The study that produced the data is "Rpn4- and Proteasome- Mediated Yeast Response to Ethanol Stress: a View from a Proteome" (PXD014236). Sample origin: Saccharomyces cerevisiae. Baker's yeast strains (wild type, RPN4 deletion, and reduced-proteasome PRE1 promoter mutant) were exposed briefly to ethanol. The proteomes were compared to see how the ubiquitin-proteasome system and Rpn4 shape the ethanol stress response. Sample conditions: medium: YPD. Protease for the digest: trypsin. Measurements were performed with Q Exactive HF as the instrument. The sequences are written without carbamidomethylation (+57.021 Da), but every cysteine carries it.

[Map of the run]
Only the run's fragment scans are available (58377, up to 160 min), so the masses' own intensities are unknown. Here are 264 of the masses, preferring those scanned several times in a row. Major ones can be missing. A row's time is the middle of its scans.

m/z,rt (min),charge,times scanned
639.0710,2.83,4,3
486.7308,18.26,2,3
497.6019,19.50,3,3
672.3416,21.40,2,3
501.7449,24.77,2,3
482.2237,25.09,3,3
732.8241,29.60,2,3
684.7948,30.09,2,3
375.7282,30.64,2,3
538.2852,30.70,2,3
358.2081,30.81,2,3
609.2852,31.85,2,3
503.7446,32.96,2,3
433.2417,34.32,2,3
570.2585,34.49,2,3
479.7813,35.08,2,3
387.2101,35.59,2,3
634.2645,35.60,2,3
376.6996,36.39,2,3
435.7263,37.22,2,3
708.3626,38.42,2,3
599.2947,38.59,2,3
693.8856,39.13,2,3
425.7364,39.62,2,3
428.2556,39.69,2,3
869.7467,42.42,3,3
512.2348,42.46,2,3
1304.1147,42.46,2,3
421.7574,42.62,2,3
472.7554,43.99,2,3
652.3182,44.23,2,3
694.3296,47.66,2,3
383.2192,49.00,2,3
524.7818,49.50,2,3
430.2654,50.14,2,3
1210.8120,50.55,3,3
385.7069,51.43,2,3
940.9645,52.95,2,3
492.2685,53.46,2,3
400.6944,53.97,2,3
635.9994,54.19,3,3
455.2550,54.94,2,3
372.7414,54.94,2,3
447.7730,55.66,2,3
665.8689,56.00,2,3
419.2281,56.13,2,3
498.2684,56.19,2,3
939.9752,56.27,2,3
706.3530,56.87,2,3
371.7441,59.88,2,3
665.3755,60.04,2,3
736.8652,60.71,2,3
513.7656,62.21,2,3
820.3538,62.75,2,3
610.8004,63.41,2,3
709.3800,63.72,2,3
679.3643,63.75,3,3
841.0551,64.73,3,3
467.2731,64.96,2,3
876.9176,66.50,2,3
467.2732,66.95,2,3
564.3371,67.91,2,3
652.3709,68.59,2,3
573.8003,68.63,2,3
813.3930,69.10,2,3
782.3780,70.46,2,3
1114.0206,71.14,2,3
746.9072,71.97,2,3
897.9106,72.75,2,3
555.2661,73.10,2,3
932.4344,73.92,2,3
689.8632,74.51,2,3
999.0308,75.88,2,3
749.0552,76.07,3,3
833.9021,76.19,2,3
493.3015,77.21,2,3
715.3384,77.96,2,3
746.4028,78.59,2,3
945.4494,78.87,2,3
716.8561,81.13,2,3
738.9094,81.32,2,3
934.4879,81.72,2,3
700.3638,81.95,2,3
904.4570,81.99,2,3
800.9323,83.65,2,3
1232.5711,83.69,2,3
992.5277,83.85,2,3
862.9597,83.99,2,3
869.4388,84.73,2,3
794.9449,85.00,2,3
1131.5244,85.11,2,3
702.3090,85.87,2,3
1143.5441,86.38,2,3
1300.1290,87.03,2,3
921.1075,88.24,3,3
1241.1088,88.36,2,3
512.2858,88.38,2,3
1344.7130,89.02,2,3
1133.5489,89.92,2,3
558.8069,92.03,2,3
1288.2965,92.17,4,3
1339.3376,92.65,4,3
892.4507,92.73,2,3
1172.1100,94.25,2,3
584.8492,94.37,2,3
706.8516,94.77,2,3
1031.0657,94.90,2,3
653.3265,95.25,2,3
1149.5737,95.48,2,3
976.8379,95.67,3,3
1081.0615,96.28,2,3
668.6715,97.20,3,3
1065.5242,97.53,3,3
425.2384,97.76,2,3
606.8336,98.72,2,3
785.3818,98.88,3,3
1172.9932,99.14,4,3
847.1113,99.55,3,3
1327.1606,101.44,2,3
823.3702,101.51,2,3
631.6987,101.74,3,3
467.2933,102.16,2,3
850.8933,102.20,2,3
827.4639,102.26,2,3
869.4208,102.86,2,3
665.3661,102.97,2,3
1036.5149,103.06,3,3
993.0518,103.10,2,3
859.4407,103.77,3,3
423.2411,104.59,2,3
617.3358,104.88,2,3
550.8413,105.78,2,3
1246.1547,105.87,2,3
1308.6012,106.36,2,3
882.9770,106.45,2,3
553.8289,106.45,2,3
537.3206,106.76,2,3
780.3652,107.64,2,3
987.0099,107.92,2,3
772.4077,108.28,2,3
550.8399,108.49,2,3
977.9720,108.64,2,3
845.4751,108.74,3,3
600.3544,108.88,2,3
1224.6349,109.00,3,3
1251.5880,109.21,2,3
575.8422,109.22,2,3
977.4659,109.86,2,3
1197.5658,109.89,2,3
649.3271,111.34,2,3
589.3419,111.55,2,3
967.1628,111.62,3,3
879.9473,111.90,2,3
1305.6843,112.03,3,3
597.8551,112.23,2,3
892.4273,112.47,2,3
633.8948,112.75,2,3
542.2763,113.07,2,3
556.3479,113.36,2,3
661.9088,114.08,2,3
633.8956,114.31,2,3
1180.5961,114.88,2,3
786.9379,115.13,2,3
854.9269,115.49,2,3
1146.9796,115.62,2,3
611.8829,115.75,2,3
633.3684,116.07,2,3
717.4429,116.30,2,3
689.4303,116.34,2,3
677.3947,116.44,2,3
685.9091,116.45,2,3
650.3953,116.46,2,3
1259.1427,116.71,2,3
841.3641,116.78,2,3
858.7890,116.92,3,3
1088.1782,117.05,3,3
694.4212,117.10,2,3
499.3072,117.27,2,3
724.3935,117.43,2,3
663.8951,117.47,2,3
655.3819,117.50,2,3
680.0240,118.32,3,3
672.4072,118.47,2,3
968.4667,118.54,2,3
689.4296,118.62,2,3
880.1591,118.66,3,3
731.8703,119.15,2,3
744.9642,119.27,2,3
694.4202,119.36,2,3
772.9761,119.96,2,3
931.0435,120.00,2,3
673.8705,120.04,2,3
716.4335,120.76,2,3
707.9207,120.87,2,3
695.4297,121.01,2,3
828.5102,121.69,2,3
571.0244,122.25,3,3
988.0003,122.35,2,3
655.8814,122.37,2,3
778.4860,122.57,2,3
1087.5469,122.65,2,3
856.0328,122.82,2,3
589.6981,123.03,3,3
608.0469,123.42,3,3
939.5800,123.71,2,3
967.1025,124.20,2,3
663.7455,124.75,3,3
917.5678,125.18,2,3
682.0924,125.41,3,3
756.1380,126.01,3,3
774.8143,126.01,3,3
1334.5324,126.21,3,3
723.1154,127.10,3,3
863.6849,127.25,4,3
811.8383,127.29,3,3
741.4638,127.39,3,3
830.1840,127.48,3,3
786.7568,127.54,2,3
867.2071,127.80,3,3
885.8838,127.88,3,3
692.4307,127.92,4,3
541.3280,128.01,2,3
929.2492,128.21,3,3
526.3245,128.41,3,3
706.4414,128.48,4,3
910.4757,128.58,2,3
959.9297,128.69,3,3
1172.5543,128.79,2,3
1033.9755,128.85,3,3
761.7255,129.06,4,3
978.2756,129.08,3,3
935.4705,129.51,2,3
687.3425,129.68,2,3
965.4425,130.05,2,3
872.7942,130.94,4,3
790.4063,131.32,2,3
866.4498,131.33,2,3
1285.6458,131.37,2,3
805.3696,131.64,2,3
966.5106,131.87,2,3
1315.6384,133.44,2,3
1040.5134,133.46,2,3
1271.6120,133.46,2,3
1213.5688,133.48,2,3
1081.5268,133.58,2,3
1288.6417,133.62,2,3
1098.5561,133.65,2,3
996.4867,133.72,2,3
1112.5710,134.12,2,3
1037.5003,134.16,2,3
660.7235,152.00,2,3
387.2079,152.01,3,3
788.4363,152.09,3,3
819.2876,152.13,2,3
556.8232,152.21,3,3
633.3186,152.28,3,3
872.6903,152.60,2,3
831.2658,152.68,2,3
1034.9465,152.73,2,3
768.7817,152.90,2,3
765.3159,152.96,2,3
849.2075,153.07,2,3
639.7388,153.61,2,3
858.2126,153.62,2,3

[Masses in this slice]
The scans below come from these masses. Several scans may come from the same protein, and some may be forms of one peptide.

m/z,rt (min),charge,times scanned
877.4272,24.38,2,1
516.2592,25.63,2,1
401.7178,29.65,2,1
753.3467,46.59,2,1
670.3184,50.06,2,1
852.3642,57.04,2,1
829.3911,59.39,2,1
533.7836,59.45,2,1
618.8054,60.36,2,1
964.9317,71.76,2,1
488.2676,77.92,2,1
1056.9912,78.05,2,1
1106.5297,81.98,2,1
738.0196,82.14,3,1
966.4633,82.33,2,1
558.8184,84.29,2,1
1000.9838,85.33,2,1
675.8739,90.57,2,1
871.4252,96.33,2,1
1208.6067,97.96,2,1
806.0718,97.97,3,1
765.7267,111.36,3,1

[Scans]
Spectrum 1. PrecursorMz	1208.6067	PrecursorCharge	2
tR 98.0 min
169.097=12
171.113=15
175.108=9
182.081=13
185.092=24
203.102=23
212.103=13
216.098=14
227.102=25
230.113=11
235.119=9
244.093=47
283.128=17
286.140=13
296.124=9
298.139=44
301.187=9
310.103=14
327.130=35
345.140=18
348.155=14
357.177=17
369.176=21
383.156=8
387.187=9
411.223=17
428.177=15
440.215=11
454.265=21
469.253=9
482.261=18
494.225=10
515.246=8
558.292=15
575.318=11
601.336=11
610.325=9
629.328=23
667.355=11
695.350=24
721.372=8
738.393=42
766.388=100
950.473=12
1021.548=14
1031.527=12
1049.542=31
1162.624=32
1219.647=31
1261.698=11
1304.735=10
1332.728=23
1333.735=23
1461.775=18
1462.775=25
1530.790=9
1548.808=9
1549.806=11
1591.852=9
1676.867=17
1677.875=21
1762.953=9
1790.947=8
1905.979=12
Annotated peaks: 182.081 [y1]; 283.128 [y2]; 169.097 [b2]; 298.139 [b3]; 369.176 [b4]; 482.261 [b5]; 629.328 [b6]; 766.388 [b7]; 950.473 [b9]; 1049.542 [b10]; 1162.624 [b11]; 1219.647 [b12]; 610.325 [b12++]; 1332.728 [b13]; 1461.775 [b14]; 1548.808 [b15]; 1676.867 [b17]; 494.225 [y4-H2O]; 1031.527 [b10-H2O]; 1530.790 [b15-H2O]; 454.265 [a5]; 601.336 [a6]; 738.393 [a7]; 1021.548 [a10]; 1304.735 [a13]; 216.098 [internal SAG]; 286.140 [internal GID]; 327.130 [internal DQT-H2O]; 345.140 [internal DQT]; 357.177 [internal IDQ]; 387.187 [internal GLES]; 411.223 [internal PEAL]; 469.253 [internal ALFH]; 558.292 [internal PEALF]; 695.350 [internal PEALFH]; 1333.735 [b13 13C]; 1462.775 [b14 13C]; 1549.806 [b15 13C]; 1677.875 [b17 13C]
Top candidate: APEALFHPSVLGLESAGIDQTTY (very strong, 99%)
Source protein: Actin (ACT1, P60010)

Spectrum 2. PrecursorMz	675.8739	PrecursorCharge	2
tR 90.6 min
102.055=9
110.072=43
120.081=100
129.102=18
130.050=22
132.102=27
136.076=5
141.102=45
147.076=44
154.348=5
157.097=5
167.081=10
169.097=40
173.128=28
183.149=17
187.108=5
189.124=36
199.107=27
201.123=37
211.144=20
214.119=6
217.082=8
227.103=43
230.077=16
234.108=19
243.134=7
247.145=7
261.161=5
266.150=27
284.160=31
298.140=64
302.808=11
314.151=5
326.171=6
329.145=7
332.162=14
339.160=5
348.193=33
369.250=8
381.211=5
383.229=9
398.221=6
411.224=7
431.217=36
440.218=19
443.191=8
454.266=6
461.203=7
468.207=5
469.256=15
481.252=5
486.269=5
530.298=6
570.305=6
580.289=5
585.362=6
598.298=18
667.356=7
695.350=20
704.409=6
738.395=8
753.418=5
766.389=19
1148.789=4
Annotated peaks: 132.102 [y1]; 189.124 [y2]; 585.362 [y6]; 169.097 [b2]; 298.140 [b3]; 766.389 [b7]; 704.409 [y7-H2O]; 141.102 [a2]; 738.395 [a7]; 667.356 [parent-NH3++]; 266.150 [internal PSV-H2O]; 284.160 [internal PSV]; 398.221 [internal LFH]; 411.224 [internal PEAL]; 454.266 [internal PSVLG]; 469.256 [internal ALFH]; 695.350 [internal PEALFH]; 102.055 [immonium E]; 110.072 [immonium H]; 120.081 [immonium F]
Top candidate: APEALFHPSVLGL (very weak, 35%)
Source protein: Actin (ACT1, P60010), if the peptide is right

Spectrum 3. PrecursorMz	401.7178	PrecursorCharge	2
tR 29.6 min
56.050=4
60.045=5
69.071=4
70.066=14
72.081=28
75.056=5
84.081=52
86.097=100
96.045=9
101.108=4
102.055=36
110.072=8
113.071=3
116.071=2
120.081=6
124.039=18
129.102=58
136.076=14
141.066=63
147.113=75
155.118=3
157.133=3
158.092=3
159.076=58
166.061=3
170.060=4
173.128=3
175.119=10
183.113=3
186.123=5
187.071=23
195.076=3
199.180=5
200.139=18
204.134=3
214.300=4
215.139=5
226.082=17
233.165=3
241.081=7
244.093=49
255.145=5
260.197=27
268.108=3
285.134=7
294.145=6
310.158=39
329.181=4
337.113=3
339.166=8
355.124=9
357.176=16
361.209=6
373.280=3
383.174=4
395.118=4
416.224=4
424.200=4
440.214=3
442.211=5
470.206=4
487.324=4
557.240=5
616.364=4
Annotated peaks: 147.113 [y1]; 260.197 [y2]; 373.280 [y3]; 487.324 [y4]; 616.364 [y5]; 187.071 [b2]; 129.102 [y1-H2O]; 159.076 [a2]; 339.166 [internal ENI-H2O]; 357.176 [internal ENI]; 84.081 [immonium K-NH3]; 86.097 [immonium L/I]; 101.108 [immonium K]; 102.055 [immonium E]
Top candidate: GEENIIK (weak, 60%); GEENLIK (very weak, 30%)
Source protein: Phospho-2-dehydro-3-deoxyheptonate aldolase, phenylalanine-inhibited (ARO3, P14843) (or a close relative)

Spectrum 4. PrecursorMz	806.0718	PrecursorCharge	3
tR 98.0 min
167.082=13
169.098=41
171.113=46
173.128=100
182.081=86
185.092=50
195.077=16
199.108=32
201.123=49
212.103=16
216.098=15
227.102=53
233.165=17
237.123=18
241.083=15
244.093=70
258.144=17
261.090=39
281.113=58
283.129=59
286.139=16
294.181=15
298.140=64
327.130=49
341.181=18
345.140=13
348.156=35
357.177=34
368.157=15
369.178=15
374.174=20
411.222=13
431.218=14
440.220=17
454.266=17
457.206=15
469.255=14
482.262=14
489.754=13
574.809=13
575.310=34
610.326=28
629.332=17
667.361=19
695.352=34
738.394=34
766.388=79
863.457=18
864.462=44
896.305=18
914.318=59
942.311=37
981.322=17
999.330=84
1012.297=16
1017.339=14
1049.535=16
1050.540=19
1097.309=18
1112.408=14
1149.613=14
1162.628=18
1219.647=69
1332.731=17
Same neutral mass as scan 1, at another charge and at about the same time. The peaks in common include scan 1's b7, b10, b11, b12, b12++, b13, y1 and y2.
Annotated peaks: 182.081 [y1]; 283.129 [y2]; 169.098 [b2]; 298.140 [b3]; 369.178 [b4]; 482.262 [b5]; 629.332 [b6]; 766.388 [b7]; 1049.535 [b10]; 1162.628 [b11]; 1219.647 [b12]; 610.326 [b12++]; 1332.731 [b13]; 341.181 [a4]; 454.266 [a5]; 738.394 [a7]; 216.098 [internal SAG]; 286.139 [internal GID]; 327.130 [internal DQT-H2O]; 345.140 [internal DQT]; 357.177 [internal IDQ]; 411.222 [internal PEAL]; 469.255 [internal ALFH]; 695.352 [internal PEALFH]; 1050.540 [b10 13C]
Top candidate: APEALFHPSVLGLESAGIDQTTY (very strong, 99%)
Source protein: Actin (ACT1, P60010)

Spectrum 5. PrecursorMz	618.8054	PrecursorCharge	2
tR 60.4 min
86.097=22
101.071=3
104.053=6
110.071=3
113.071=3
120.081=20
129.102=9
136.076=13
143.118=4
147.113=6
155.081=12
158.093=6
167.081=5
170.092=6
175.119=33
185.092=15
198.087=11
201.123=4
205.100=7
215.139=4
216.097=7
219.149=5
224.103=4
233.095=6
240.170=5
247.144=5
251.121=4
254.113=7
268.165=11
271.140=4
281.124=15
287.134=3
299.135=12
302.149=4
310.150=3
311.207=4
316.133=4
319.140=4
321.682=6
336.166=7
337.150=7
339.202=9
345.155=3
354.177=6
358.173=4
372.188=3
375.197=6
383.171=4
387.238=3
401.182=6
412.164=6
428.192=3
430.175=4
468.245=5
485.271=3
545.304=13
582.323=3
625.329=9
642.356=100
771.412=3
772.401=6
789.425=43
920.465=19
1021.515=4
Annotated peaks: 175.119 [y1]; 375.197 [y3]; 545.304 [y5]; 642.356 [y6]; 321.682 [y6++]; 789.425 [y7]; 920.465 [y8]; 1021.515 [y9]; 216.097 [b3]; 158.093 [y1-NH3]; 287.134 [y2-NH3]; 358.173 [y3-NH3]; 625.329 [y6-NH3]; 771.412 [y7-H2O]; 772.401 [y7-NH3]; 198.087 [b3-H2O]; 299.135 [b4-H2O]; 430.175 [b5-H2O]; 155.081 [internal PG]; 205.100 [internal TM-CO]; 233.095 [internal TM]; 268.165 [internal PGI]; 302.149 [internal FPG]; 339.202 [internal PGIA]; 468.245 [internal PGIAE]; 86.097 [immonium L/I]; 104.053 [immonium M]; 120.081 [immonium F]
Top candidate: GGTTMFPGIAER (very strong, 99%)
Source protein: Actin (ACT1, P60010)

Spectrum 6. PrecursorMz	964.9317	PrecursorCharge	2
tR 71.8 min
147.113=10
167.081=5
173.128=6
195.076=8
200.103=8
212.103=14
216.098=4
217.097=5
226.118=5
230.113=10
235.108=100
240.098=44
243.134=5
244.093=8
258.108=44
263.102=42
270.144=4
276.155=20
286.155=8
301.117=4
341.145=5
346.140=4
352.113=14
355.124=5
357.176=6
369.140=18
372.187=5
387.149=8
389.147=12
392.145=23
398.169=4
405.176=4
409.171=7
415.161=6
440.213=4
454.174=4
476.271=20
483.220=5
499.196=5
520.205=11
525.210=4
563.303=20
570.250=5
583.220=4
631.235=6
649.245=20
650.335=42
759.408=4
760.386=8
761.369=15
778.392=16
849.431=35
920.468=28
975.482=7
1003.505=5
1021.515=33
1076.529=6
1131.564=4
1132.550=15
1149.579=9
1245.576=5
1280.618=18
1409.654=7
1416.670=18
Annotated peaks: 147.113 [y1]; 276.155 [y2]; 476.271 [y4]; 563.303 [y5]; 650.335 [y6]; 778.392 [y7]; 849.431 [y8]; 920.468 [y9]; 1021.515 [y10]; 1149.579 [y11]; 1280.618 [y12]; 1409.654 [y13]; 263.102 [b2]; 392.145 [b3]; 520.205 [b4]; 649.245 [b5]; 760.386 [y7-H2O]; 761.369 [y7-NH3]; 1003.505 [y10-H2O]; 1131.564 [y11-H2O]; 1132.550 [y11-NH3]; 631.235 [b5-H2O]; 235.108 [a2]; 200.103 [internal AQ]; 212.103 [internal QT-H2O]; 216.098 [internal QS]; 230.113 [internal QT]; 240.098 [internal EQ-H2O]; 243.134 [internal IE]; 258.108 [internal EQ]; 369.140 [internal EQE-H2O]; 372.187 [internal QTAA]; 387.149 [internal EQE]; 389.147 [internal QEM]; 405.176 [internal FEQ]
Top candidate: DFEQEMQTAAQSSSIEK (very strong, 99%)
Source protein: Actin (ACT1, P60010)

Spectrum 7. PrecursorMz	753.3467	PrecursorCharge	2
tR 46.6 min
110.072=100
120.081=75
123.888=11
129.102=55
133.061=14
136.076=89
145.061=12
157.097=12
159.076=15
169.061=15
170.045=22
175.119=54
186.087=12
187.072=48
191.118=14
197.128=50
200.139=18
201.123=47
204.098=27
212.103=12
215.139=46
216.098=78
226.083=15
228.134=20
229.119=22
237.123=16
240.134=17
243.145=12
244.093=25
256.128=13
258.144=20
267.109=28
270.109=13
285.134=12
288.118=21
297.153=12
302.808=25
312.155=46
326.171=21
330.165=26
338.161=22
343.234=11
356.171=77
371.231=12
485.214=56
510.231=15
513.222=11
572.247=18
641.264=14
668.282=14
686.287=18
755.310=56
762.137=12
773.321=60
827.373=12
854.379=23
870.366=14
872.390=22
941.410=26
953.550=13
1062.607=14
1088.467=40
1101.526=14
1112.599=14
Annotated peaks: 204.098 [y2]; 356.171 [b3]; 485.214 [b4]; 572.247 [b5]; 686.287 [b6]; 773.321 [b7]; 872.390 [b8]; 1088.467 [b10]; 186.087 [y2-H2O]; 187.072 [y2-NH3]; 288.118 [y3-NH3]; 338.161 [b3-H2O]; 668.282 [b6-H2O]; 755.310 [b7-H2O]; 854.379 [b8-H2O]; 941.410 [b9-H2O]; 191.118 [a2]; 197.128 [internal IT-H2O]; 215.139 [internal IT]; 216.098 [internal TN]; 267.109 [internal HE]; 285.134 [internal FH]; 312.155 [internal SEI-H2O]; 330.165 [internal SEI]; 110.072 [immonium H]; 120.081 [immonium F]
Top candidate: AFHESNSVSEITNA (very strong, 99%)
Source protein: Tubulin alpha-1 chain (TUB1, P09733)

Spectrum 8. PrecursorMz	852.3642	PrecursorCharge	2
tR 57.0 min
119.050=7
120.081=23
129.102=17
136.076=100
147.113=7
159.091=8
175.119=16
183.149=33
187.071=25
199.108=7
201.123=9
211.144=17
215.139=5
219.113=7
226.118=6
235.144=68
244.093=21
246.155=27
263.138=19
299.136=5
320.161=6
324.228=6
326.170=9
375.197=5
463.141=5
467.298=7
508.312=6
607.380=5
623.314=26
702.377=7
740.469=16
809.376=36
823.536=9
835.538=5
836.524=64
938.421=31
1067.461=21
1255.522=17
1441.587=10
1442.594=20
Annotated peaks: 175.119 [y1]; 246.155 [y2]; 375.197 [y3]; 623.314 [y5]; 809.376 [y7]; 938.421 [y8]; 1067.461 [y9]; 1255.522 [y11]; 1441.587 [y13]; 263.138 [b2]; 320.161 [b3]; 235.144 [a2]; 187.071 [internal GE]; 244.093 [internal GEG]; 120.081 [immonium F]; 136.076 [immonium Y]
Top candidate: YVGEGMEEGEFTEAR (very strong, 99%)
Source protein: Tubulin alpha-1 chain (TUB1, P09733) (or a close relative)

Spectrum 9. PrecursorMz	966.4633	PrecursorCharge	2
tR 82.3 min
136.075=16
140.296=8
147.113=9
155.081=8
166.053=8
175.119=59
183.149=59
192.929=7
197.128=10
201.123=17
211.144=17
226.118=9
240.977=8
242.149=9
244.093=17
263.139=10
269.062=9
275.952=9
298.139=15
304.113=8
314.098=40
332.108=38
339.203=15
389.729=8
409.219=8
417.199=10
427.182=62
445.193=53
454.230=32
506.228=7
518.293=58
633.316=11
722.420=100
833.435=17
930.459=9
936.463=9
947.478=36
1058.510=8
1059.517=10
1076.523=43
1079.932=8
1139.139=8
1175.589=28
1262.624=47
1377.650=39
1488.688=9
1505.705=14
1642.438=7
Annotated peaks: 175.119 [y1]; 518.293 [y4]; 633.316 [y5]; 833.435 [y7]; 947.478 [y8]; 1076.523 [y9]; 1175.589 [y10]; 1262.624 [y11]; 1377.650 [y12]; 1505.705 [y13]; 930.459 [y8-NH3]; 1058.510 [y9-H2O]; 1488.688 [y13-NH3]; 339.203 [internal PLQ]; 417.199 [internal SIDT]; 454.230 [internal DPLQ]; 1059.517 [y9-H2O 13C]
Top candidate: TDPLQDSVENSIDTIER (very strong, 99%)
Source protein: Protein ERP3 (ERP3, Q12403)

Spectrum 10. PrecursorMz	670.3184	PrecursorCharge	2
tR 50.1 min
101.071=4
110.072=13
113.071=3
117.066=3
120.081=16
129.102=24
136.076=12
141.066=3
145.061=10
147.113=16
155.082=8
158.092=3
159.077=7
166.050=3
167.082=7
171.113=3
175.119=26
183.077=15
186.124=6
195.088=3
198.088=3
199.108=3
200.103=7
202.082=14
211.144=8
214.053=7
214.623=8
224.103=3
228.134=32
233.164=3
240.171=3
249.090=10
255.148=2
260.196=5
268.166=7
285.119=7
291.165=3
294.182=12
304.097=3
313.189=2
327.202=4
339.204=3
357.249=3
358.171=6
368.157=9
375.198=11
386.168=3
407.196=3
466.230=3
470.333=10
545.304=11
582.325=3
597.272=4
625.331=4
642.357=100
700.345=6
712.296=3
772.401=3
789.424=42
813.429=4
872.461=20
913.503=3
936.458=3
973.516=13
Relative to scan 5, this peptide measures about 103.03 Da heavier. Recurring here: scan 5's y1, y3, y5, y6 and y7.
Annotated peaks: 175.119 [y1]; 375.198 [y3]; 545.304 [y5]; 642.357 [y6]; 789.424 [y7]; 936.458 [y8]; 145.061 [b2]; 202.082 [b3]; 158.092 [y1-NH3]; 358.171 [y3-NH3]; 625.331 [y6-NH3]; 772.401 [y7-NH3]; 872.461 [y8-CH4SO]; 973.516 [y9-CH4SO]; 285.119 [b4-H2O]; 386.168 [b5-H2O]; 117.066 [a2]; 141.066 [internal GT-H2O]; 155.082 [internal PG]; 159.077 [internal GT]; 171.113 [internal GI]; 249.090 [internal TM(+15.99)]; 268.166 [internal PGI]; 339.204 [internal PGIA]; 120.081 [immonium F]
Top candidate: SGGTTM(+15.99)FPGIAER (very strong, 99%)
Source protein: Actin (ACT1, P60010)

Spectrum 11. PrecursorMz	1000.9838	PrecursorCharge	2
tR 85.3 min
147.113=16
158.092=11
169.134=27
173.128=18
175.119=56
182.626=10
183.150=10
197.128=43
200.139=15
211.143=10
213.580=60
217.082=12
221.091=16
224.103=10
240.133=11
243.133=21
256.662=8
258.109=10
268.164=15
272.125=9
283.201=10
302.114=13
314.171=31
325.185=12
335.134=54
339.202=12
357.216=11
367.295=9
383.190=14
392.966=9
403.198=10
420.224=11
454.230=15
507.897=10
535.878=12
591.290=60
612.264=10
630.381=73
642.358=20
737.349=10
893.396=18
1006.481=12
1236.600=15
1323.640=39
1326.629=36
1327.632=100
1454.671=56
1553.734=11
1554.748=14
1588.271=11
Annotated peaks: 175.119 [y1]; 642.358 [y6]; 1236.600 [y12]; 1323.640 [y13]; 1454.671 [y14]; 1553.734 [y15]; 221.091 [b2]; 335.134 [b3]; 158.092 [y1-NH3]; 268.164 [internal PGI]; 314.171 [internal IAE]; 339.202 [internal PGIA]; 1554.748 [y15 13C]
Top candidate: YGNIVMSGGTTMFPGIAER (strong, 90%)
Source protein: Actin (ACT1, P60010)

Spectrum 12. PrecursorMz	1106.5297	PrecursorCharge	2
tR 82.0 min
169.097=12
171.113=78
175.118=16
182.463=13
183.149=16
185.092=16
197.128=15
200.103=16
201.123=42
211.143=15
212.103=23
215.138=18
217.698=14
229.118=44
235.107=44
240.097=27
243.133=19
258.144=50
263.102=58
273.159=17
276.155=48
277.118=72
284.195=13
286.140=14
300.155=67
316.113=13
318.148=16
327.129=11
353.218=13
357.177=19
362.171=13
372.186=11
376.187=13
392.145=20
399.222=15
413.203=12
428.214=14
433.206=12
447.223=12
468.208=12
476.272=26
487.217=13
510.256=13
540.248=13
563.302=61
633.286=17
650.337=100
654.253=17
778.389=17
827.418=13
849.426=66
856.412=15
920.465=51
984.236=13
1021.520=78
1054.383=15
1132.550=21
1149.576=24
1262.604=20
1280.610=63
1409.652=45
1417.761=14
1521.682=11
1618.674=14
Relative to scan 6, the neutral mass is about 283.20 Da heavier. Shared peaks include scan 6's y6, y7, y8, y9, y10, y11, y12 and y13.
Annotated peaks: 276.155 [y2]; 476.272 [y4]; 563.302 [y5]; 650.337 [y6]; 778.389 [y7]; 849.426 [y8]; 920.465 [y9]; 1021.520 [y10]; 1149.576 [y11]; 1280.610 [y12]; 1409.652 [y13]; 171.113 [b2]; 284.195 [b3]; 399.222 [b4]; 258.144 [y2-H2O]; 1132.550 [y11-NH3]; 1262.604 [y12-H2O]; 200.103 [internal AQ]; 201.123 [internal SI]; 215.138 [internal IE-CO]; 229.118 [internal LD]; 235.107 [internal DF-CO]; 243.133 [internal IE]; 263.102 [internal DF]; 277.118 [internal FE]; 300.155 [internal ALD]; 372.186 [internal QTAA]; 376.187 [internal LDF]; 392.145 [internal DFE]; 447.223 [internal ALDF]
Top candidate: VALDFEQEMQTAAQSSSIEK (very strong, 99%)
Source protein: Actin (ACT1, P60010)

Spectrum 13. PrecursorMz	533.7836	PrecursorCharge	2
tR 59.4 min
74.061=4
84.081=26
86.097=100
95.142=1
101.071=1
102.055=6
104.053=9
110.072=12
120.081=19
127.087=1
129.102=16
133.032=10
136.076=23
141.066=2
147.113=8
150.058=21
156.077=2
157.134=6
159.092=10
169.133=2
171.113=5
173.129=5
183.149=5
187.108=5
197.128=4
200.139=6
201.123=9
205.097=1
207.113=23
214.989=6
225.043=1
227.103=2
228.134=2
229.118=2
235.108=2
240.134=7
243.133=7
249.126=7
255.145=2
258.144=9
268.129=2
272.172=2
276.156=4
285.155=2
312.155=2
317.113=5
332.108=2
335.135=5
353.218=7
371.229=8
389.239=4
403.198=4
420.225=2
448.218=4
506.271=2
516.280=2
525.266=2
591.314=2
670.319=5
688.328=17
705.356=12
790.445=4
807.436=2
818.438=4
Annotated peaks: 150.058 [y1]; 249.126 [y2]; 258.144 [b2]; 371.229 [b3]; 591.314 [b5]; 705.356 [b6]; 818.438 [b7]; 240.134 [b2-H2O]; 353.218 [b3-H2O]; 516.280 [b4-H2O]; 688.328 [b6-NH3]; 790.445 [a7]; 525.266 [parent-NH3++]; 200.139 [internal NI-CO]; 228.134 [internal NI]; 243.133 [internal EL]; 285.155 [internal GNI]; 335.135 [internal YGN]; 448.218 [internal LYGN]; 84.081 [immonium K-NH3]; 86.097 [immonium L/I]; 102.055 [immonium E]; 104.053 [immonium M]; 136.076 [immonium Y]
Top candidate: KELYGNIVM (very strong, 99%)
Source protein: Actin (ACT1, P60010)

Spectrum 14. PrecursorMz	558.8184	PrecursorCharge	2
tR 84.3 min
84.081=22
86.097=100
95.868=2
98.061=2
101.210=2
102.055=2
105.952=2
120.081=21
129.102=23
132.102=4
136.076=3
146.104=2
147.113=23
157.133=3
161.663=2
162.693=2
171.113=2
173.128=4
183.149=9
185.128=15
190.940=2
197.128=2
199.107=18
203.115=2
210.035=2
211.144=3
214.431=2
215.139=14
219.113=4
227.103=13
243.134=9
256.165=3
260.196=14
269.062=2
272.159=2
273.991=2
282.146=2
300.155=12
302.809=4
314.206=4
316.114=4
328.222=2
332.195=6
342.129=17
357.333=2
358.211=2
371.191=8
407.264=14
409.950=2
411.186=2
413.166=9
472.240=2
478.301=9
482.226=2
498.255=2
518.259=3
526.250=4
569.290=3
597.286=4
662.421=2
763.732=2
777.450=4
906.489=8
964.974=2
Annotated peaks: 147.113 [y1]; 260.196 [y2]; 407.264 [y3]; 478.301 [y4]; 662.421 [y6]; 777.450 [y7]; 906.489 [y8]; 211.144 [b2]; 526.250 [b5]; 129.102 [y1-H2O]; 183.149 [a2]; 498.255 [a5]; 157.133 [internal AL-CO]; 185.128 [internal AL]; 199.107 [internal PE-CO]; 219.113 [internal AF]; 227.103 [internal PE]; 256.165 [internal ALA]; 300.155 [internal DAL]; 316.114 [internal EDA]; 332.195 [internal LAF]; 342.129 [internal PED]; 371.191 [internal DALA]; 413.166 [internal PEDA]; 597.286 [internal PEDALA]; 84.081 [immonium K-NH3]; 86.097 [immonium L/I]; 102.055 [immonium E]; 120.081 [immonium F]
Top candidate: LPEDALAFLK (very strong, 99%)
Source protein: tRNA (guanine(37)-N(1))-methyltransferase (TRM5, P38793)

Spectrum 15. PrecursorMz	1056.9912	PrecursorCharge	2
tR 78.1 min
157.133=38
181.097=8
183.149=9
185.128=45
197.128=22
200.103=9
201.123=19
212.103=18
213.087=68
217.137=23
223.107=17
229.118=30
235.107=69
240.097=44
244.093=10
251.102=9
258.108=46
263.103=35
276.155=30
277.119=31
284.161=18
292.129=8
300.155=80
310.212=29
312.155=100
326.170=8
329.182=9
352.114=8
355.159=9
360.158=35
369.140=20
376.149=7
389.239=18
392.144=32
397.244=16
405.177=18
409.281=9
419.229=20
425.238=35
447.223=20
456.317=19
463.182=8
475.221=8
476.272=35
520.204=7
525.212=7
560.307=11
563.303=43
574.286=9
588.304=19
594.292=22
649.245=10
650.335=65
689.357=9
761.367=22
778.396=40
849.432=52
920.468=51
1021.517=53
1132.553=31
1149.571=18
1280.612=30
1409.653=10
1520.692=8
Compared with scan 12, this peptide measures about 99.08 Da lighter. Recurring here: scan 12's y6, y7, y8, y9, y10, y11, y12 and y13.
Annotated peaks: 276.155 [y2]; 389.239 [y3]; 476.272 [y4]; 563.303 [y5]; 650.335 [y6]; 778.396 [y7]; 849.432 [y8]; 920.468 [y9]; 1021.517 [y10]; 1149.571 [y11]; 1280.612 [y12]; 1409.653 [y13]; 185.128 [b2]; 300.155 [b3]; 447.223 [b4]; 761.367 [y7-NH3]; 1132.553 [y11-NH3]; 1520.692 [y14-NH3]; 157.133 [a2]; 419.229 [a4]; 200.103 [internal AQ]; 201.123 [internal SI]; 229.118 [internal LD]; 235.107 [internal DF-CO]; 240.097 [internal EQ-H2O]; 258.108 [internal EQ]; 263.103 [internal DF]; 277.119 [internal FE]; 392.144 [internal DFE]; 405.177 [internal FEQ]; 520.204 [internal DFEQ]
Top candidate: ALDFEQEMQTAAQSSSIEK (very strong, 99%)
Source protein: Actin (ACT1, P60010)

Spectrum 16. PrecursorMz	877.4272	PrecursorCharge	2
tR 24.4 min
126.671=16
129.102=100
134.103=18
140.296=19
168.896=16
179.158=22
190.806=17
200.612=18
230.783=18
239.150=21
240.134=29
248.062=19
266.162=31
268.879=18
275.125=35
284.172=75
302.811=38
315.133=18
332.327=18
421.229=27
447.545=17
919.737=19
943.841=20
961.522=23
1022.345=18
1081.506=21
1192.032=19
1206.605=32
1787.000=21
Annotated peaks: 284.172 [y2]; 421.229 [y3]; 961.522 [y9]; 129.102 [y1-H2O]; 266.162 [y2-H2O]; 239.150 [b2-H2O]; 240.134 [b2-NH3]
Top candidate: KQEYDESGPSIVHHK (weak, 60%)
Source protein: Actin (ACT1, P60010), if the peptide is right

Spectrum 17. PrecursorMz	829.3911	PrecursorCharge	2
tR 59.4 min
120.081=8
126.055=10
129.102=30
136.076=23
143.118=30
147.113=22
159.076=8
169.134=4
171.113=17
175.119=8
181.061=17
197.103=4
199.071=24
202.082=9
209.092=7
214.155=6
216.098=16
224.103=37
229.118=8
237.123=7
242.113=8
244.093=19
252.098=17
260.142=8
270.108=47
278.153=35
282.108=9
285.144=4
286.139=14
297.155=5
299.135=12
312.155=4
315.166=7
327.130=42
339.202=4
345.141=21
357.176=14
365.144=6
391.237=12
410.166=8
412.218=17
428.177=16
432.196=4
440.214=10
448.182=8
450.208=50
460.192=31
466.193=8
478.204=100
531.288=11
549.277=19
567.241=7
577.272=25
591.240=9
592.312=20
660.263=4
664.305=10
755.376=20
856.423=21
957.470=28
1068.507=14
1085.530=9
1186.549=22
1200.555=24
Annotated peaks: 147.113 [y1]; 278.153 [y2]; 391.237 [y3]; 592.312 [y5]; 755.376 [y6]; 856.423 [y7]; 957.470 [y8]; 1085.530 [y9]; 1200.555 [y10]; 345.141 [b4]; 129.102 [y1-H2O]; 260.142 [y2-H2O]; 1068.507 [y9-NH3]; 199.071 [b2-H2O]; 270.108 [b3-H2O]; 327.130 [b4-H2O]; 440.214 [b5-H2O]; 216.098 [internal SAG]; 286.139 [internal GID]; 297.155 [internal NSI-H2O]; 315.166 [internal NSI]; 357.176 [internal IDQ]; 365.144 [internal YNS]; 466.193 [internal TYNS]; 136.076 [immonium Y]
Top candidate: ESAGIDQTTYNSIMK (very strong, 99%)
Source protein: Actin (ACT1, P60010)

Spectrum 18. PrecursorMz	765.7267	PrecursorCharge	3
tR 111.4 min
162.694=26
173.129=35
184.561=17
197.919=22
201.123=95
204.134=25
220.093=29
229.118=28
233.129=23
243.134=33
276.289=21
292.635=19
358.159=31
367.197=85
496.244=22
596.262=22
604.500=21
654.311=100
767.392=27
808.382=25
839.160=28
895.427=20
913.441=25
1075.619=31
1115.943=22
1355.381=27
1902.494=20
Annotated peaks: 204.134 [y2]; 367.197 [y3]; 496.244 [y4]; 654.311 [y6]; 767.392 [y7]; 201.123 [b2]; 913.441 [b12-H2O]; 173.129 [a2]; 243.134 [internal LE]
Top candidate: SLGGGTGSGLGSLLLEELSAEYGK (strong, 90%)
Source protein: Tubulin alpha-1 chain (TUB1, P09733)

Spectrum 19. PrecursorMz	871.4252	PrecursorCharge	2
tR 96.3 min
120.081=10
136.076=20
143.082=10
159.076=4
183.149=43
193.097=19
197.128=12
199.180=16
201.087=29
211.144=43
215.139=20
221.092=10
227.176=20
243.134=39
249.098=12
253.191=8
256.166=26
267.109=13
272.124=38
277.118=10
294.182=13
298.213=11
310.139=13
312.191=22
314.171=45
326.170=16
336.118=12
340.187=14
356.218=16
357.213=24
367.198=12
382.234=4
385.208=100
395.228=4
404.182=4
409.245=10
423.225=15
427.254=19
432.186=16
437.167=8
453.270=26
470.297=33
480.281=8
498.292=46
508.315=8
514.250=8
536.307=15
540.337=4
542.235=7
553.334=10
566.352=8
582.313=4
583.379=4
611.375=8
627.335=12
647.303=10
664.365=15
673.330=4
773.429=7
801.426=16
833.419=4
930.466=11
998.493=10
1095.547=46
Annotated peaks: 432.186 [y3]; 673.330 [y5]; 998.493 [y8]; 1095.547 [y9]; 221.092 [b2]; 336.118 [b3]; 647.303 [b6]; 277.118 [y2-H2O]; 542.235 [y4-H2O]; 193.097 [a2]; 120.081 [immonium F]; 136.076 [immonium Y]
Top candidate: GYDPLTPPDLLQHEF (strong, 90%)
Source protein: Phospho-2-dehydro-3-deoxyheptonate aldolase, phenylalanine-inhibited (ARO3, P14843)

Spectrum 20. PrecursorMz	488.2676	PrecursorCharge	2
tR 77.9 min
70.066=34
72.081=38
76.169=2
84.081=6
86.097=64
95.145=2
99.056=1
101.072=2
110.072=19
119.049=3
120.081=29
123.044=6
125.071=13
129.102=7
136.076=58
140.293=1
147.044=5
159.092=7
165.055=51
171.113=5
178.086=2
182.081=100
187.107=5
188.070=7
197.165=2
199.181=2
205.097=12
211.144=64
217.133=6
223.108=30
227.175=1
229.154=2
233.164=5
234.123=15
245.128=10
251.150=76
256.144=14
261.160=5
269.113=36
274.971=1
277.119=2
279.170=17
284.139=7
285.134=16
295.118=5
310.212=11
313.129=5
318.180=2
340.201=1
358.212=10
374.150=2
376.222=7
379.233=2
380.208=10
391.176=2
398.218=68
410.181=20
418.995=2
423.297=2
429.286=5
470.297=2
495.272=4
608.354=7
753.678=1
Annotated peaks: 182.081 [y1]; 269.113 [y2]; 251.150 [b2]; 398.218 [b3]; 495.272 [b4]; 608.354 [b5]; 380.208 [b3-H2O]; 187.107 [internal VS]; 211.144 [internal PL]; 217.133 [internal FP-CO]; 245.128 [internal FP]; 285.134 [internal HF]; 310.212 [internal PLV]; 358.212 [internal FPL]; 70.066 [immonium P]; 72.081 [immonium V]; 86.097 [immonium L/I]; 110.072 [immonium H]; 120.081 [immonium F]; 136.076 [immonium Y]
Top candidate: IHFPLVSY (very strong, 99%)
Source protein: Tubulin alpha-1 chain (TUB1, P09733) (or a close relative)

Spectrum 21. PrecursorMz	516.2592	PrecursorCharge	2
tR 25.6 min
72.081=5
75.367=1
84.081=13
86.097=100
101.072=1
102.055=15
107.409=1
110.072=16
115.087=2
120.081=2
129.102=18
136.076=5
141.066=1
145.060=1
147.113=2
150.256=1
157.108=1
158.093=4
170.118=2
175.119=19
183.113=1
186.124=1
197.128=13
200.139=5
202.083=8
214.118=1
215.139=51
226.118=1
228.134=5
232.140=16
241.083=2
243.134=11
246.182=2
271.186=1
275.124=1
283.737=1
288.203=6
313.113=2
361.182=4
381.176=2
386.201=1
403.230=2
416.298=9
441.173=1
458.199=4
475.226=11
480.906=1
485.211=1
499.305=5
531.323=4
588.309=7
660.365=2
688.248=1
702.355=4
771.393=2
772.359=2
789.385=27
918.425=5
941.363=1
Annotated peaks: 175.119 [y1]; 232.140 [y2]; 361.182 [y3]; 475.226 [y4]; 588.309 [y5]; 702.355 [y6]; 789.385 [y7]; 918.425 [y8]; 243.134 [b2]; 157.108 [y1-H2O]; 158.093 [y1-NH3]; 458.199 [y4-NH3]; 772.359 [y7-NH3]; 215.139 [a2]; 200.139 [internal NI-CO]; 202.083 [internal SN]; 228.134 [internal NI]; 86.097 [immonium L/I]; 102.055 [immonium E]
Top candidate: IESNINEGR (very strong, 99%)
Source protein: Phospho-2-dehydro-3-deoxyheptonate aldolase, phenylalanine-inhibited (ARO3, P14843)

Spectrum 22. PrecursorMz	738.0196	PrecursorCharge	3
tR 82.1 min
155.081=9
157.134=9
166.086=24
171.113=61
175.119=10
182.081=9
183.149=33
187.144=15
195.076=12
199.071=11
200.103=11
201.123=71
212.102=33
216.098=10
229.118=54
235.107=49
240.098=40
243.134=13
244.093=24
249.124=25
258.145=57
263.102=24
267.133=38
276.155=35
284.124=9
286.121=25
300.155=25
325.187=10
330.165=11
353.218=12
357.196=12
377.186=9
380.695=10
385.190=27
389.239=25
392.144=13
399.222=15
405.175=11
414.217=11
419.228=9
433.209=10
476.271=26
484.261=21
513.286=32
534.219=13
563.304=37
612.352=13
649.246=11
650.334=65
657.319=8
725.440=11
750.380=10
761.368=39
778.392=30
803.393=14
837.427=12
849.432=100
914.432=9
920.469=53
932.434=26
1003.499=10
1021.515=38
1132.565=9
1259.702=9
Same neutral mass as scan 12, in a different charge state and at about the same time. Recurring here: that scan's y2, y4, y5, y6, y7, y8, y9 and y10.
Annotated peaks: 276.155 [y2]; 389.239 [y3]; 476.271 [y4]; 563.304 [y5]; 650.334 [y6]; 778.392 [y7]; 849.432 [y8]; 920.469 [y9]; 1021.515 [y10]; 171.113 [b2]; 399.222 [b4]; 803.393 [b7]; 932.434 [b8]; 258.145 [y2-H2O]; 761.368 [y7-NH3]; 380.695 [y7-H2O++]; 1003.499 [y10-H2O]; 657.319 [b6-H2O]; 914.432 [b8-H2O]; 200.103 [internal AQ]; 201.123 [internal SI]; 216.098 [internal QS]; 229.118 [internal LD]; 235.107 [internal DF-CO]; 243.134 [internal IE]; 263.102 [internal DF]; 300.155 [internal ALD]; 330.165 [internal SIE]; 392.144 [internal DFE]; 405.175 [internal FEQ]; 534.219 [internal FEQE]
Top candidate: VALDFEQEMQTAAQSSSIEK (very strong, 99%)
Source protein: Actin (ACT1, P60010)

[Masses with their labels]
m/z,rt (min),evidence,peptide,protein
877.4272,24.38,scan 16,KQEYDESGPSIVHHK (uncertain),"ACT1, if the peptide is right"
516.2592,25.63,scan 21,IESNINEGR,ARO3
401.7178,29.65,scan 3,GEENIIK (I or L uncertain),ARO3 (or a close relative)
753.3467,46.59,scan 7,AFHESNSVSEITNA,TUB1
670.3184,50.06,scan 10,SGGTTM(+15.99)FPGIAER,ACT1
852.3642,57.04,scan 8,YVGEGMEEGEFTEAR,TUB1 (or a close relative)
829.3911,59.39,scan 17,ESAGIDQTTYNSIMK,ACT1
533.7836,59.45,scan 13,KELYGNIVM,ACT1
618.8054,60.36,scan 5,GGTTMFPGIAER,ACT1
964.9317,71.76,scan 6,DFEQEMQTAAQSSSIEK,ACT1
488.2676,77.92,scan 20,IHFPLVSY,TUB1 (or a close relative)
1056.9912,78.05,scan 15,ALDFEQEMQTAAQSSSIEK,ACT1
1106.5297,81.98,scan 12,VALDFEQEMQTAAQSSSIEK,ACT1
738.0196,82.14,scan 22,VALDFEQEMQTAAQSSSIEK,ACT1
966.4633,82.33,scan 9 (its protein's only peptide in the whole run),TDPLQDSVENSIDTIER,ERP3 (rests on one peptide)
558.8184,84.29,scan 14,LPEDALAFLK,TRM5
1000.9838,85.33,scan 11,YGNIVMSGGTTMFPGIAER,ACT1
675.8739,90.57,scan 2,APEALFHPSVLGL (only a guess),"ACT1, if the peptide is right"
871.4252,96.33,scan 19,GYDPLTPPDLLQHEF,ARO3
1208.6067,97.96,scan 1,APEALFHPSVLGLESAGIDQTTY,ACT1
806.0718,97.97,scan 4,APEALFHPSVLGLESAGIDQTTY,ACT1
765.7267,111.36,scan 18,SLGGGTGSGLGSLLLEELSAEYGK,TUB1

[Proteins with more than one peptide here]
- Scans 1, 4, 5, 6, 10, 11, 12, 13, 15, 17 and 22: 9 peptides of Actin (ACT1, P60010). These scans cover residues 219-238, 257-284 and 291-312 of its 375 residues. Scans 2 and 16 may belong here too.
- Scans 3, 19 and 21: 3 peptides of Phospho-2-dehydro-3-deoxyheptonate aldolase, phenylalanine-inhibited (ARO3, P14843). These scans cover residues 21-35, 41-47 and 314-322 of its 370 residues. 1 of the peptides could also come from a close relative.
- Scans 7, 8, 18 and 20: 4 peptides of Tubulin alpha-1 chain (TUB1, P09733). These scans cover residues 141-164, 266-273, 282-295 and 409-423 of its 447 residues. 2 of the peptides could also come from a close relative.